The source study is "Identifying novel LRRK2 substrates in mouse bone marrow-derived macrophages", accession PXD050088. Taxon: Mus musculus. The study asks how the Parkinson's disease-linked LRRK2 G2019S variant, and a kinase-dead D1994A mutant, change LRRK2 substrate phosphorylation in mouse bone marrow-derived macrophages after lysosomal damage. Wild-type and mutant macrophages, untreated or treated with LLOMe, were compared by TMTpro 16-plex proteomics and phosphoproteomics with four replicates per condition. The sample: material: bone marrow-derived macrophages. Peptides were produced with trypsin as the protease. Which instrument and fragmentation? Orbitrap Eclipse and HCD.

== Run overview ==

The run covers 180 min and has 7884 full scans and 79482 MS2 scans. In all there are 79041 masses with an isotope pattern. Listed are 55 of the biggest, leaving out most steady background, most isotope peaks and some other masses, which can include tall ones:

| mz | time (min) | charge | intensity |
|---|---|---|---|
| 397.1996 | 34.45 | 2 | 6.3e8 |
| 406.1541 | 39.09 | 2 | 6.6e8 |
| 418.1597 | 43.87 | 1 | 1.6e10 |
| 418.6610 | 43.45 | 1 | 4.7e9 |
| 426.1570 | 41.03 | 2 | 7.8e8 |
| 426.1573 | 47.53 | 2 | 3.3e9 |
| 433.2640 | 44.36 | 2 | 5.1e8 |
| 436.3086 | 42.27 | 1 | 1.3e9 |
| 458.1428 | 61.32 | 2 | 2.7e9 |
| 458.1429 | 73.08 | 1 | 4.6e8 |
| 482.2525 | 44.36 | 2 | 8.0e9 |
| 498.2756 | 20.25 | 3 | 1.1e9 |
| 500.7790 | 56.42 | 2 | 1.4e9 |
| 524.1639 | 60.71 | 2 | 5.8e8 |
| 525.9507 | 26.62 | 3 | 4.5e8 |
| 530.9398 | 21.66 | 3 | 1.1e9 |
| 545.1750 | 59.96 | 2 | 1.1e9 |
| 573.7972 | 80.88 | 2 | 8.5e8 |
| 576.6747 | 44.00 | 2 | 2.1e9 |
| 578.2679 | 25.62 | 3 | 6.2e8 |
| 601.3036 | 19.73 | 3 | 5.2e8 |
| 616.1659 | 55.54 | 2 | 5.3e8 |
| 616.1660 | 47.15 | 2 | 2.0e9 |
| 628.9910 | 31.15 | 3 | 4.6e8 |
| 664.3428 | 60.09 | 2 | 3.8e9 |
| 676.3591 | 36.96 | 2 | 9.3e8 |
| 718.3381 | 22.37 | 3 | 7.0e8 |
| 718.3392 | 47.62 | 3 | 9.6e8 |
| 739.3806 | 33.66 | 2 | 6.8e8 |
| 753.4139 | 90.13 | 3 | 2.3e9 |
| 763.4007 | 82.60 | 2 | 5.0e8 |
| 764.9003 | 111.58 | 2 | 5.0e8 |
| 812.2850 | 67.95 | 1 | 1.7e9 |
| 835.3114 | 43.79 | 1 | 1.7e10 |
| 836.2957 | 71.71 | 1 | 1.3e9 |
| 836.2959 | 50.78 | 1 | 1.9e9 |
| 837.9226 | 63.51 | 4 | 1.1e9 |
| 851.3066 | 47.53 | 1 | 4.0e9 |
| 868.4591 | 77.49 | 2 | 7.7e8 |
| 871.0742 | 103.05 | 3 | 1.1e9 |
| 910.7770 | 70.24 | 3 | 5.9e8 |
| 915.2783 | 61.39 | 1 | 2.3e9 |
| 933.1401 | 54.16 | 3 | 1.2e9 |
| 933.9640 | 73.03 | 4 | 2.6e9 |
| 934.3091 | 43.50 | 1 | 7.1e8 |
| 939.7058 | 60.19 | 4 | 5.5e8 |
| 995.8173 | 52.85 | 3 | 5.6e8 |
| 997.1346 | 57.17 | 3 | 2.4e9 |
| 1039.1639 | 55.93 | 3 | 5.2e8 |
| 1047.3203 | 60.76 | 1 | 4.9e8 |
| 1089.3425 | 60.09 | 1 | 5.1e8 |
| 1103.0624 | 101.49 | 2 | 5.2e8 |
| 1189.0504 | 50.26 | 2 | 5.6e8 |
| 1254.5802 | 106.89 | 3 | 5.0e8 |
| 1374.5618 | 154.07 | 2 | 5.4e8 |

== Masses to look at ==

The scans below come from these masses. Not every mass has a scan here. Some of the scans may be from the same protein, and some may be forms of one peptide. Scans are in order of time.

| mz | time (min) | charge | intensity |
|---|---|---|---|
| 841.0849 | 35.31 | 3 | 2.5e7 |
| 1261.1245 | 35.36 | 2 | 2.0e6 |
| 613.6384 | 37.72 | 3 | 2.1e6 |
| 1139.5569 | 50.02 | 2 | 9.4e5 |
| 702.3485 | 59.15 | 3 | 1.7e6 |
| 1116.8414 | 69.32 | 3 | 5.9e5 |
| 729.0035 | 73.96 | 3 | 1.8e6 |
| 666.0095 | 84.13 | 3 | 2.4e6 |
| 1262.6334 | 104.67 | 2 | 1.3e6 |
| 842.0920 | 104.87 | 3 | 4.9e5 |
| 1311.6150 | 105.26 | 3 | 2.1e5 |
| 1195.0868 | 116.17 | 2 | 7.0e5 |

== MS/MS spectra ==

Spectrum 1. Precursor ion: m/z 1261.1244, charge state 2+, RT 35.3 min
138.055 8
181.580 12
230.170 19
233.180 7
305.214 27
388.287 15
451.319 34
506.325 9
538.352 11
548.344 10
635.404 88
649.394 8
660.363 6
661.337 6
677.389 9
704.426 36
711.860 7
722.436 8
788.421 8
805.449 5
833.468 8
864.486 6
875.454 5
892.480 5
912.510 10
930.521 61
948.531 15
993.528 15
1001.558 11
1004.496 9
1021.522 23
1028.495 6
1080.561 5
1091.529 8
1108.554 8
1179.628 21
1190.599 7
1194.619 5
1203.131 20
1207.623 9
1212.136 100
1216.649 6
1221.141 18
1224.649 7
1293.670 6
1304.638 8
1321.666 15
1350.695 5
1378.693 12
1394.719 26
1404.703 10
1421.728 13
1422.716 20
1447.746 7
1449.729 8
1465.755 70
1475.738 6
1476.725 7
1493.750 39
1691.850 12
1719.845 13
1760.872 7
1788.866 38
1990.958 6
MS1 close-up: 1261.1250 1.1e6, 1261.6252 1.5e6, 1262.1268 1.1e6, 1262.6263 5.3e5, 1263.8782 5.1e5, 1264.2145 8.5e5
Proposed sequence: [+304.2071]-SREQSESVNTAPES[+79.9663]PSK[+304.2071] [very strong]
Ion assignments:
138.055 8 ?
181.580 12 ?
230.170 19 ?
233.180 7 ?
305.214 27 tag ion
388.287 15 ?
451.319 34 y1
506.325 9 ?
538.352 11 y2
548.344 10 b2
635.404 88 y3
649.394 8 a3
660.363 6 b3-NH3
661.337 6 b9++
677.389 9 b3
704.426 36 y4-H3PO4
711.860 7 b10++
722.436 8 ?
788.421 8 b4-NH3
805.449 5 b4
833.468 8 y5-H3PO4
864.486 6 a5
875.454 5 b5-NH3
892.480 5 b5
912.510 10 ?
930.521 61 y6-H3PO4
948.531 15 ?
993.528 15 a6
1001.558 11 y7-H3PO4
1004.496 9 b6-NH3
1021.522 23 b6
1028.495 6 y6
1080.561 5 a7
1091.529 8 b7-NH3
1108.554 8 b7
1179.628 21 a8
1190.599 7 b8-NH3
1194.619 5 ?
1203.131 20 ?
1207.623 9 b8
1212.136 100 parent-H3PO4++
1216.649 6 y9-H3PO4
1221.141 18 ?
1224.649 7 ?
1293.670 6 a9
1304.638 8 b9-NH3
1321.666 15 b9
1350.695 5 ?
1378.693 12 ?
1394.719 26 a10
1404.703 10 b10-H2O
1421.728 13 ?
1422.716 20 b10
1447.746 7 ?
1449.729 8 ?
1465.755 70 a11
1475.738 6 b11-H2O
1476.725 7 b11-NH3
1493.750 39 b11
1691.850 12 a13
1719.845 13 b13
1760.872 7 ?
1788.866 38 b14-H3PO4
1990.958 6 ?

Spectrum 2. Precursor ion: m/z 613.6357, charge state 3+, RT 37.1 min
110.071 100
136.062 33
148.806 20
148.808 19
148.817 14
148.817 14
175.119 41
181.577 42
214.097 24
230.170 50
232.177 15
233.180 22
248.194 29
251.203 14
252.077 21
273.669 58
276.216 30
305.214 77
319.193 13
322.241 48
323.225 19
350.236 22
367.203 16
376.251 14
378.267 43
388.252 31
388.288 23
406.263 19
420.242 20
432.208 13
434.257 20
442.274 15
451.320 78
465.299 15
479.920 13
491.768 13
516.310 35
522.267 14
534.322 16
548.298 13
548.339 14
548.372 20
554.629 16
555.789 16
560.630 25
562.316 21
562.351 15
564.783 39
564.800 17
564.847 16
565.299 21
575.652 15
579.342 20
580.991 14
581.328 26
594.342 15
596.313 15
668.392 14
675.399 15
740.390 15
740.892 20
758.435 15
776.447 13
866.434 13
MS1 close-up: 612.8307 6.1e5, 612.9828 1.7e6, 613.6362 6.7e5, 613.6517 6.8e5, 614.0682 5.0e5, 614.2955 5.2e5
Proposed sequence: none found

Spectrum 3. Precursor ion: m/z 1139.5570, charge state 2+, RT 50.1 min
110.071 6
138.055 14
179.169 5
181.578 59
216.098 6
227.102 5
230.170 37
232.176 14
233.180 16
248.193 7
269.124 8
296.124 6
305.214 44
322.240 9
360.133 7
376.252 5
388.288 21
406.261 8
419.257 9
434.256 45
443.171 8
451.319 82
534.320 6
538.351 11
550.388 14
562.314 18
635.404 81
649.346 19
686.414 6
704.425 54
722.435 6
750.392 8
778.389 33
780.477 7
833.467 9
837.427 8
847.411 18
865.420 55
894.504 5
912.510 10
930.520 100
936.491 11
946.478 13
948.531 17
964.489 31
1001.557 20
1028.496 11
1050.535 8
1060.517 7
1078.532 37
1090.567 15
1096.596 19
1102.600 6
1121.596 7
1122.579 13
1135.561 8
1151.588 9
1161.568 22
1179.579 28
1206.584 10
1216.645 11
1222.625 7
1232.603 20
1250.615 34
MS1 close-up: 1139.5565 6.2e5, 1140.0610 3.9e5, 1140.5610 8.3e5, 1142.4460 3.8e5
Compared with scan 1, the neutral mass is about 243.13 Da lighter. Recurring here: that scan's y1, y2, y3 and y6. Moved by the same mass: scan 1's b3 to 434.256 (b1 here), b4 to 562.314 (b2 here), b5 to 649.346 (b3 here), b6 to 778.389 (b4 here), b7 to 865.420 (b5 here).
Proposed sequence: [+304.2071]-EQSESVNTAPES[+79.9663]PSK[+304.2071] [very strong]
Ion assignments:
110.071 6 ?
138.055 14 ?
179.169 5 ?
181.578 59 ?
216.098 6 int. QS
227.102 5 int. PE
230.170 37 ?
232.176 14 ?
233.180 16 ?
248.193 7 ?
269.124 8 ?
296.124 6 ?
305.214 44 tag ion
322.240 9 ?
360.133 7 ?
376.252 5 ?
388.288 21 ?
406.261 8 a1
419.257 9 ?
434.256 45 b1
443.171 8 ?
451.319 82 y1
534.320 6 a2
538.351 11 y2
550.388 14 ?
562.314 18 b2
635.404 81 y3
649.346 19 b3
686.414 6 ?
704.425 54 y4-H3PO4
722.435 6 ?
750.392 8 a4
778.389 33 b4
780.477 7 ?
833.467 9 y5-H3PO4
837.427 8 a5
847.411 18 b5-H2O
865.420 55 b5
894.504 5 ?
912.510 10 ?
930.520 100 y6-H3PO4
936.491 11 a6
946.478 13 b6-H2O
948.531 17 ?
964.489 31 b6
1001.557 20 y7-H3PO4
1028.496 11 y6
1050.535 8 a7
1060.517 7 b7-H2O
1078.532 37 b7
1090.567 15 parent-H3PO4++
1096.596 19 ?
1102.600 6 y8-H3PO4
1121.596 7 ?
1122.579 13 ?
1135.561 8 ?
1151.588 9 a8
1161.568 22 b8-H2O
1179.579 28 b8
1206.584 10 ?
1216.645 11 y9-H3PO4
1222.625 7 a9
1232.603 20 b9-H2O
1250.615 34 b9

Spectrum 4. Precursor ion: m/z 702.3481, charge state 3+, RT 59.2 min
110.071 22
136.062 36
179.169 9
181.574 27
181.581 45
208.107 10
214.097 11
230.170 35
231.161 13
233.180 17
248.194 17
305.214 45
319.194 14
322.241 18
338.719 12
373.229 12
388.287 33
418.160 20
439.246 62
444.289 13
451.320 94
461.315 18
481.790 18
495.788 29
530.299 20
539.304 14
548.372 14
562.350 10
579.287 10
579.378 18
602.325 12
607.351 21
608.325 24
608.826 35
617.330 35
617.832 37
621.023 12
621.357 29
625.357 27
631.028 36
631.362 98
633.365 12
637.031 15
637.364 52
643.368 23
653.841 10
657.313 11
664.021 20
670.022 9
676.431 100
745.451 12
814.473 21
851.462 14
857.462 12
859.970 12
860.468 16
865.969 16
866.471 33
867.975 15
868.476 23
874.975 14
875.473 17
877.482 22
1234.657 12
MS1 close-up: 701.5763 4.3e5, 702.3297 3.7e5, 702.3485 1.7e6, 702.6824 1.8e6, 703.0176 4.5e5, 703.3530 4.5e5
Proposed sequence: [+304.2071]-RYPSS[+79.9663]ISSS[+79.9663]PQK[+304.2071] [moderate] or [+304.2071]-RYPS[+79.9663]SISSS[+79.9663]PQK[+304.2071] [very weak] or [+304.2071]-RYPSS[+79.9663]IS[+79.9663]SSPQK[+304.2071] [very weak]
Ion assignments, assuming the first:
110.071 22 ?
136.062 36 ?
179.169 9 ?
181.574 27 ?
181.581 45 ?
208.107 10 ?
214.097 11 ?
230.170 35 ?
231.161 13 b1++
233.180 17 ?
248.194 17 ?
305.214 45 tag ion
319.194 14 ?
322.241 18 ?
338.719 12 y3++
373.229 12 y4-H3PO4++
388.287 33 ?
418.160 20 ?
439.246 62 b5-H3PO4++
444.289 13 ?
451.320 94 y1
461.315 18 b1
481.790 18 ?
495.788 29 b6-H3PO4++
530.299 20 ?
539.304 14 b7-H3PO4++
548.372 14 ?
562.350 10 y2-NH3
579.287 10 b7-H2O++
579.378 18 y2
602.325 12 ?
607.351 21 b2-NH3
608.325 24 ?
608.826 35 ?
617.330 35 ?
617.832 37 ?
621.023 12 ?
621.357 29 ?
625.357 27 ?
631.028 36 ?
631.362 98 ?
633.365 12 ?
637.031 15 ?
637.364 52 ?
643.368 23 ?
653.841 10 ?
657.313 11 ?
664.021 20 ?
670.022 9 ?
676.431 100 y3
745.451 12 y4-H3PO4
814.473 21 ?
851.462 14 ?
857.462 12 ?
859.970 12 ?
860.468 16 ?
865.969 16 ?
866.471 33 ?
867.975 15 ?
868.476 23 ?
874.975 14 ?
875.473 17 ?
877.482 22 b5-H3PO4
1234.657 12 ?

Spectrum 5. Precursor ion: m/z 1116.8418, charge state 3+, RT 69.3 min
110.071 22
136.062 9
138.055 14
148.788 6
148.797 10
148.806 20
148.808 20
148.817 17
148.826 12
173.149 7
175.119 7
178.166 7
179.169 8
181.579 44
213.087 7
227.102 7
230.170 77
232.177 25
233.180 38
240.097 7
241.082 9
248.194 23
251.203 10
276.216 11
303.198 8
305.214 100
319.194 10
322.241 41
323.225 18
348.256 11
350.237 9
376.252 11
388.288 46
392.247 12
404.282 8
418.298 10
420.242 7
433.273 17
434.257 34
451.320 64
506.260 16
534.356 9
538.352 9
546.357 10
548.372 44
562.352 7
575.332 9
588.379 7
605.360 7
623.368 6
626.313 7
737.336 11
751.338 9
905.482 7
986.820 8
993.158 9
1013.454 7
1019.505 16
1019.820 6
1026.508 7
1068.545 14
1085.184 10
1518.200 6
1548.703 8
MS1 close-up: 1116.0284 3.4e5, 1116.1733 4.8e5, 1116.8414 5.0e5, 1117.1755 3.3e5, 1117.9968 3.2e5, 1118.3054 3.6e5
Proposed sequence: unknown

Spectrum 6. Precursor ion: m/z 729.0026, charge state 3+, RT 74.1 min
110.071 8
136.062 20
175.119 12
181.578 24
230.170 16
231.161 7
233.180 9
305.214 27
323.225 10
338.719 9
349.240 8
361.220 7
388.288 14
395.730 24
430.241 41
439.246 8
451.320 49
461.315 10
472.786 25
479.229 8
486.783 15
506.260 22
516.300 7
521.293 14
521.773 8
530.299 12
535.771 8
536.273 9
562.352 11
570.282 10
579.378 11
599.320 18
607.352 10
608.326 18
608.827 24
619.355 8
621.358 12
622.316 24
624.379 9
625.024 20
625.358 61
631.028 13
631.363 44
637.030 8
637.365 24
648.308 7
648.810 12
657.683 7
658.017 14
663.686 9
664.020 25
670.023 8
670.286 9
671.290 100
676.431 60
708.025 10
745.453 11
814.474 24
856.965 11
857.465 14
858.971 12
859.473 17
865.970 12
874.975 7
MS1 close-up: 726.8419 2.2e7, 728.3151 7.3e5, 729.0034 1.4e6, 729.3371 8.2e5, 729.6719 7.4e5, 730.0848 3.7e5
Proposed sequence: [+304.2071]-RYPS[+79.9663]S[+79.9663]ISSS[+79.9663]PQK[+304.2071] [moderate] or [+304.2071]-RYPS[+79.9663]S[+79.9663]IS[+79.9663]SSPQK[+304.2071] [very weak] or [+304.2071]-RYPS[+79.9663]S[+79.9663]ISS[+79.9663]SPQK[+304.2071] [very weak] or [+304.2071]-RYPS[+79.9663]SISS[+79.9663]S[+79.9663]PQK[+304.2071] [very weak]
Ion assignments, assuming the first:
110.071 8 ?
136.062 20 ?
175.119 12 ?
181.578 24 ?
230.170 16 ?
231.161 7 b1++
233.180 9 ?
305.214 27 tag ion
323.225 10 ?
338.719 9 y3++
349.240 8 ?
361.220 7 b3++
388.288 14 ?
395.730 24 b4-H3PO4++
430.241 41 ?
439.246 8 ?
451.320 49 y1
461.315 10 b1
472.786 25 ?
479.229 8 b5-H3PO4++
486.783 15 ?
506.260 22 ?
516.300 7 ?
521.293 14 ?
521.773 8 ?
530.299 12 ?
535.771 8 b6-H3PO4++
536.273 9 b6-H3PO4++ 13C
562.352 11 y2-NH3
570.282 10 ?
579.378 11 y2
599.320 18 ?
607.352 10 b2-NH3
608.326 18 ?
608.827 24 ?
619.355 8 ?
621.358 12 ?
622.316 24 ?
624.379 9 b2
625.024 20 ?
625.358 61 ?
631.028 13 ?
631.363 44 ?
637.030 8 ?
637.365 24 ?
648.308 7 ?
648.810 12 ?
657.683 7 ?
658.017 14 ?
663.686 9 ?
664.020 25 ?
670.023 8 ?
670.286 9 ?
671.290 100 ?
676.431 60 y3
708.025 10 ?
745.453 11 y4-H3PO4
814.474 24 ?
856.965 11 ?
857.465 14 ?
858.971 12 ?
859.473 17 ?
865.970 12 ?
874.975 7 ?

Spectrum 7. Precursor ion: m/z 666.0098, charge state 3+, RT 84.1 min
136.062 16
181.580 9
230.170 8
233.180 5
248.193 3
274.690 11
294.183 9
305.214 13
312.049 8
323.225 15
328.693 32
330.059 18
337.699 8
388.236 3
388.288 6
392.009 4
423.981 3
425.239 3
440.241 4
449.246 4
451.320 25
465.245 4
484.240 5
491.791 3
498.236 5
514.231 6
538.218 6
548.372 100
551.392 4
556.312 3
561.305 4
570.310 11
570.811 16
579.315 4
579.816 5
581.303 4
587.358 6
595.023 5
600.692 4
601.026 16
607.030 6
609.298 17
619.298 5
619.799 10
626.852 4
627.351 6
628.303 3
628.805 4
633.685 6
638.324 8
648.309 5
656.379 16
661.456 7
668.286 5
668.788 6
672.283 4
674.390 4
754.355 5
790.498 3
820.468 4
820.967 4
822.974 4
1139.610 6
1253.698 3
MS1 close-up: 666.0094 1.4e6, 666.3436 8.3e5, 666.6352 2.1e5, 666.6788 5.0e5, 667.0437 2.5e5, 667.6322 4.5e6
Proposed sequence: [+304.2071]-RGS[+79.9663]SPGS[+79.9663]LEIPK[+304.2071] [moderate] or [+304.2071]-RGSS[+79.9663]PGS[+79.9663]LEIPK[+304.2071] [very weak]
Ion assignments, assuming the first:
136.062 16 ?
181.580 9 ?
230.170 8 ?
233.180 5 ?
248.193 3 ?
274.690 11 y2++
294.183 9 b3-H3PO4++
305.214 13 tag ion
312.049 8 ?
323.225 15 ?
328.693 32 ?
330.059 18 ?
337.699 8 b4-H3PO4++
388.236 3 ?
388.288 6 ?
392.009 4 ?
423.981 3 ?
425.239 3 ?
440.241 4 ?
449.246 4 ?
451.320 25 y1
465.245 4 ?
484.240 5 ?
491.791 3 ?
498.236 5 b7-H3PO4++
514.231 6 ?
538.218 6 b7-H2O++
548.372 100 y2
551.392 4 ?
556.312 3 ?
561.305 4 ?
570.310 11 ?
570.811 16 ?
579.315 4 ?
579.816 5 ?
581.303 4 ?
587.358 6 b3-H3PO4
595.023 5 ?
600.692 4 ?
601.026 16 ?
607.030 6 ?
609.298 17 ?
619.298 5 b9-H3PO4++
619.799 10 ?
626.852 4 ?
627.351 6 ?
628.303 3 ?
628.805 4 ?
633.685 6 ?
638.324 8 ?
648.309 5 ?
656.379 16 ?
661.456 7 y3
668.286 5 b9++
668.788 6 b9++ 13C
672.283 4 ?
674.390 4 b4-H3PO4
754.355 5 b4-H2O
790.498 3 y4
820.468 4 ?
820.967 4 ?
822.974 4 ?
1139.610 6 ?
1253.698 3 ?

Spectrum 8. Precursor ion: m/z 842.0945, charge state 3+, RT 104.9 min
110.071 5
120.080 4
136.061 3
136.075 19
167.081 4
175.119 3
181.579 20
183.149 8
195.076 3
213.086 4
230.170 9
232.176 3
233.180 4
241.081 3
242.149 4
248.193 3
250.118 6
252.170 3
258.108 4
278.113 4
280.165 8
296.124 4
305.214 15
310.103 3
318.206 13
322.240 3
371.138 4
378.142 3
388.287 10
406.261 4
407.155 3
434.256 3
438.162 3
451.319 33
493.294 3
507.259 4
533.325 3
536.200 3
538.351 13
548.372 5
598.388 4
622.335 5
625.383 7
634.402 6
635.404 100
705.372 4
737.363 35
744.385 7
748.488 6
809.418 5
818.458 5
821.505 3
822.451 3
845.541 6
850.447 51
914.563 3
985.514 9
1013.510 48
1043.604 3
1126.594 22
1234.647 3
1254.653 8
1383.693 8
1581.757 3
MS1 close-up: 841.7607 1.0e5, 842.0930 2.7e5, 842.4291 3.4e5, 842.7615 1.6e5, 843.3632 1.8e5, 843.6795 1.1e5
Proposed sequence: [+304.2071]-TSEDLYLQEES[+79.9663]PLPSK[+304.2071] [very strong]
Ion assignments:
110.071 5 ?
120.080 4 ?
136.061 3 ?
136.075 19 Y immonium
167.081 4 ?
175.119 3 ?
181.579 20 ?
183.149 8 ?
195.076 3 ?
213.086 4 ?
230.170 9 ?
232.176 3 ?
233.180 4 ?
241.081 3 ?
242.149 4 int. LQ
248.193 3 ?
250.118 6 ?
252.170 3 ?
258.108 4 int. QE
278.113 4 ?
280.165 8 ?
296.124 4 ?
305.214 15 tag ion
310.103 3 ?
318.206 13 y3++
322.240 3 ?
371.138 4 ?
378.142 3 int. S[+79.9663]PL
388.287 10 ?
406.261 4 b1
407.155 3 ?
434.256 3 ?
438.162 3 ?
451.319 33 y1
493.294 3 b2
507.259 4 ?
533.325 3 ?
536.200 3 ?
538.351 13 y2
548.372 5 ?
598.388 4 ?
622.335 5 b3
625.383 7 ?
634.402 6 ?
635.404 100 y3
705.372 4 ?
737.363 35 b4
744.385 7 ?
748.488 6 y4
809.418 5 ?
818.458 5 ?
821.505 3 ?
822.451 3 a5
845.541 6 y5
850.447 51 b5
914.563 3 y6-H3PO4
985.514 9 a6
1013.510 48 b6
1043.604 3 y7-H3PO4
1126.594 22 b7
1234.647 3 ?
1254.653 8 b8
1383.693 8 b9
1581.757 3 b11-H3PO4

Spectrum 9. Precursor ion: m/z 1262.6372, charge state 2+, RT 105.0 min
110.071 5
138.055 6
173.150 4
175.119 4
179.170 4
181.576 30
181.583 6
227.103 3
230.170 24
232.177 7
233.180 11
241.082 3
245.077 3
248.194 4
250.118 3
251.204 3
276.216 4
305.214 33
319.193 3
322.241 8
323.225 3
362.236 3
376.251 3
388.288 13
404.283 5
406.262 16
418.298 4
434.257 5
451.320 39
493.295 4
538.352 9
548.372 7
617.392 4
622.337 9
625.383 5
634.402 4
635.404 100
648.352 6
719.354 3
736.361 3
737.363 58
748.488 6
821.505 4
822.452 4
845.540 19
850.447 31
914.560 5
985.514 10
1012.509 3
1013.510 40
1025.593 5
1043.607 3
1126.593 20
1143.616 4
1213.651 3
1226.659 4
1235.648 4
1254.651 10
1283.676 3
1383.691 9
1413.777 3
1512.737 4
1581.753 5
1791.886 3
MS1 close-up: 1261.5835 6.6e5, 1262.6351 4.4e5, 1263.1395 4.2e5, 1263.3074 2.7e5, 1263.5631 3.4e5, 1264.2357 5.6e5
Same neutral mass as scan 8, at another charge and at about the same time. Shared peaks include scan 8's b7, b8, b9, y1, y2, y3, y4 and y5.
Proposed sequence: [+304.2071]-TSEDLYLQEES[+79.9663]PLPSK[+304.2071] [very strong]
Ion assignments:
110.071 5 ?
138.055 6 ?
173.150 4 ?
175.119 4 ?
179.170 4 ?
181.576 30 ?
181.583 6 ?
227.103 3 ?
230.170 24 ?
232.177 7 ?
233.180 11 ?
241.082 3 ?
245.077 3 int. ED
248.194 4 ?
250.118 3 ?
251.204 3 ?
276.216 4 ?
305.214 33 tag ion
319.193 3 ?
322.241 8 ?
323.225 3 ?
362.236 3 ?
376.251 3 ?
388.288 13 ?
404.283 5 ?
406.262 16 b1
418.298 4 ?
434.257 5 ?
451.320 39 y1
493.295 4 b2
538.352 9 y2
548.372 7 ?
617.392 4 y3-H2O
622.337 9 b3
625.383 5 ?
634.402 4 ?
635.404 100 y3
648.352 6 ?
719.354 3 b4-H2O
736.361 3 ?
737.363 58 b4
748.488 6 y4
821.505 4 ?
822.452 4 a5
845.540 19 y5
850.447 31 b5
914.560 5 y6-H3PO4
985.514 10 a6
1012.509 3 ?
1013.510 40 b6
1025.593 5 ?
1043.607 3 y7-H3PO4
1126.593 20 b7
1143.616 4 ?
1213.651 3 parent-H3PO4++
1226.659 4 a8
1235.648 4 ?
1254.651 10 b8
1283.676 3 ?
1383.691 9 b9
1413.777 3 ?
1512.737 4 b10
1581.753 5 b11-H3PO4
1791.886 3 b13-H3PO4

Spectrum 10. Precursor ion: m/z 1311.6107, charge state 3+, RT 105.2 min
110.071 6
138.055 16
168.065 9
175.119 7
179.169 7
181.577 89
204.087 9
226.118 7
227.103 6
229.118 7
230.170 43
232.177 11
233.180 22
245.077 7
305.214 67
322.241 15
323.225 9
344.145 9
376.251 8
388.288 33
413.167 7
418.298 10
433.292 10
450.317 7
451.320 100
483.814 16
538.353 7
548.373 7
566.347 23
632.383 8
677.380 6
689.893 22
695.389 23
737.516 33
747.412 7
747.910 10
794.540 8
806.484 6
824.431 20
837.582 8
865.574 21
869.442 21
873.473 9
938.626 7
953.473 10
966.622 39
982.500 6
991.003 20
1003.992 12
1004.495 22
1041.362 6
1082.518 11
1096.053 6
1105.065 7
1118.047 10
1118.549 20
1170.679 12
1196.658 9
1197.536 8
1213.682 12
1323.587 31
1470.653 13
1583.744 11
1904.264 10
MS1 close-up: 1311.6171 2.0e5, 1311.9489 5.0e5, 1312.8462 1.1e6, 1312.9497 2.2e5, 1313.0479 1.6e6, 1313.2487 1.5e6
Proposed sequence: [+304.2071]-TPSSM[+15.9949]ENDSSNLDPSQAPS[+79.9663]LAQPLVFS[+79.9663]NSK[+304.2071] [weak] or [+304.2071]-TPSSM[+15.9949]ENDSSNLDPS[+79.9663]QAPSLAQPLVFS[+79.9663]NSK[+304.2071] [very weak] or [+304.2071]-TPSSM[+15.9949]ENDSSNLDPSQAPSLAQPLVFS[+79.9663]NS[+79.9663]K[+304.2071] [very weak] or [+304.2071]-TPSSM[+15.9949]ENDSSNLDPS[+79.9663]QAPS[+79.9663]LAQPLVFSNSK[+304.2071] [very weak]
Ion assignments, assuming the first:
110.071 6 ?
138.055 16 ?
168.065 9 ?
175.119 7 ?
179.169 7 ?
181.577 89 ?
204.087 9 ?
226.118 7 ?
227.103 6 ?
229.118 7 ?
230.170 43 ?
232.177 11 ?
233.180 22 ?
245.077 7 ?
305.214 67 tag ion
322.241 15 ?
323.225 9 ?
344.145 9 ?
376.251 8 ?
388.288 33 ?
413.167 7 ?
418.298 10 ?
433.292 10 ?
450.317 7 ?
451.320 100 y1
483.814 16 ?
538.353 7 y2
548.373 7 ?
566.347 23 ?
632.383 8 ?
677.380 6 b4
689.893 22 ?
695.389 23 ?
737.516 33 ?
747.412 7 ?
747.910 10 ?
794.540 8 ?
806.484 6 ?
824.431 20 b5
837.582 8 ?
865.574 21 ?
869.442 21 ?
873.473 9 ?
938.626 7 ?
953.473 10 b6
966.622 39 ?
982.500 6 ?
991.003 20 ?
1003.992 12 ?
1004.495 22 ?
1041.362 6 ?
1082.518 11 ?
1096.053 6 ?
1105.065 7 ?
1118.047 10 y17++
1118.549 20 y17++ 13C
1170.679 12 ?
1196.658 9 ?
1197.536 8 ?
1213.682 12 ?
1323.587 31 ?
1470.653 13 b11
1583.744 11 b12
1904.264 10 ?

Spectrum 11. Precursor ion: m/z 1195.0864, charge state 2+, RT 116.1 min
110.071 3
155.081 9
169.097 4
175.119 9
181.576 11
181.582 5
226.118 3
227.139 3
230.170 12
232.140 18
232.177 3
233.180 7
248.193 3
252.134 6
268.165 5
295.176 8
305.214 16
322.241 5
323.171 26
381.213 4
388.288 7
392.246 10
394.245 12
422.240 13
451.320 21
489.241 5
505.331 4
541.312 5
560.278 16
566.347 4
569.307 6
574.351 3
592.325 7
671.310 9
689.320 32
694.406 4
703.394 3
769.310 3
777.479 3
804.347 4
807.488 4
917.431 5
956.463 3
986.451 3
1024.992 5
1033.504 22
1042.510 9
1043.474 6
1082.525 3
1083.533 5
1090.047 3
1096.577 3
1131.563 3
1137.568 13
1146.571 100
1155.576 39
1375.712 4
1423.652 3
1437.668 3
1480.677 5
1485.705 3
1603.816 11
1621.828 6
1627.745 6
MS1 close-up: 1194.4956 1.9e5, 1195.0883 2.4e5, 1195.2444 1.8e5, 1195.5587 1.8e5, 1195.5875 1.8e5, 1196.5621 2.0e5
Proposed sequence: [+304.2071]-SLS[+79.9663]ESYELSSDLQDK[+304.2071] [weak] or [+304.2071]-SLSES[+79.9663]YELSSDLQDK[+304.2071] [very weak] or [+304.2071]-SLSESY[+79.9663]ELSSDLQDK[+304.2071] [very weak]
Ion assignments, assuming the first:
110.071 3 ?
155.081 9 ?
169.097 4 ?
175.119 9 ?
181.576 11 ?
181.582 5 ?
226.118 3 ?
227.139 3 ?
230.170 12 ?
232.140 18 ?
232.177 3 ?
233.180 7 ?
248.193 3 ?
252.134 6 ?
268.165 5 ?
295.176 8 ?
305.214 16 tag ion
322.241 5 ?
323.171 26 ?
381.213 4 ?
388.288 7 ?
392.246 10 b1
394.245 12 ?
422.240 13 ?
451.320 21 y1
489.241 5 ?
505.331 4 b2
541.312 5 ?
560.278 16 ?
566.347 4 y2
569.307 6 ?
574.351 3 b3-H3PO4
592.325 7 ?
671.310 9 ?
689.320 32 ?
694.406 4 y3
703.394 3 b4-H3PO4
769.310 3 ?
777.479 3 ?
804.347 4 ?
807.488 4 y4
917.431 5 ?
956.463 3 ?
986.451 3 ?
1024.992 5 ?
1033.504 22 ?
1042.510 9 ?
1043.474 6 ?
1082.525 3 b7-H3PO4
1083.533 5 ?
1090.047 3 ?
1096.577 3 y7
1131.563 3 ?
1137.568 13 ?
1146.571 100 ?
1155.576 39 ?
1375.712 4 ?
1423.652 3 ?
1437.668 3 ?
1480.677 5 ?
1485.705 3 ?
1603.816 11 ?
1621.828 6 ?
1627.745 6 ?

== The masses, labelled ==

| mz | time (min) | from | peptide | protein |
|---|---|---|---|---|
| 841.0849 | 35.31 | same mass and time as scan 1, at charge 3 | [+304.2071]-SREQSESVNTAPES[+79.9663]PSK[+304.2071] | Brap |
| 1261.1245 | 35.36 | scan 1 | [+304.2071]-SREQSESVNTAPES[+79.9663]PSK[+304.2071] | Brap |
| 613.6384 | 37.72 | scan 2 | no label | - |
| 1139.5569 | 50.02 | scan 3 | [+304.2071]-EQSESVNTAPES[+79.9663]PSK[+304.2071] | Brap |
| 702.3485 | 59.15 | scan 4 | [+304.2071]-RYPSS[+79.9663]ISSS[+79.9663]PQK[+304.2071] (site uncertain) | Ubap2l |
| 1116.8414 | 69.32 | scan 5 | no label | - |
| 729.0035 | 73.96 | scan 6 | [+304.2071]-RYPS[+79.9663]S[+79.9663]ISSS[+79.9663]PQK[+304.2071] (site uncertain) | Ubap2l |
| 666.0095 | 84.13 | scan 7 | [+304.2071]-RGS[+79.9663]SPGS[+79.9663]LEIPK[+304.2071] (site uncertain) | Ralgapa1 |
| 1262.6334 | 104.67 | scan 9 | [+304.2071]-TSEDLYLQEES[+79.9663]PLPSK[+304.2071] | Mospd2 |
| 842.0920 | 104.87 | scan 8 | [+304.2071]-TSEDLYLQEES[+79.9663]PLPSK[+304.2071] | Mospd2 |
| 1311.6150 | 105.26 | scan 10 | [+304.2071]-TPSSM[+15.9949]ENDSSNLDPSQAPS[+79.9663]LAQPLVFS[+79.9663]NSK[+304.2071] (site uncertain) | Ubap2l |
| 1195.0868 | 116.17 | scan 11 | [+304.2071]-SLS[+79.9663]ESYELSSDLQDK[+304.2071] (site uncertain) | Iqsec1 |

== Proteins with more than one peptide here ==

- Scans 1 and 3: 2 peptides of BRCA1-associated protein (Brap, Q99MP8). These scans cover residues 103-119 of its 591 residues.
- Scans 4, 6 and 10: 2 peptides of Ubiquitin-associated protein 2-like (Ubap2l, Q80X50). These scans cover residues 311-340 and 621-632 of its 1107 residues.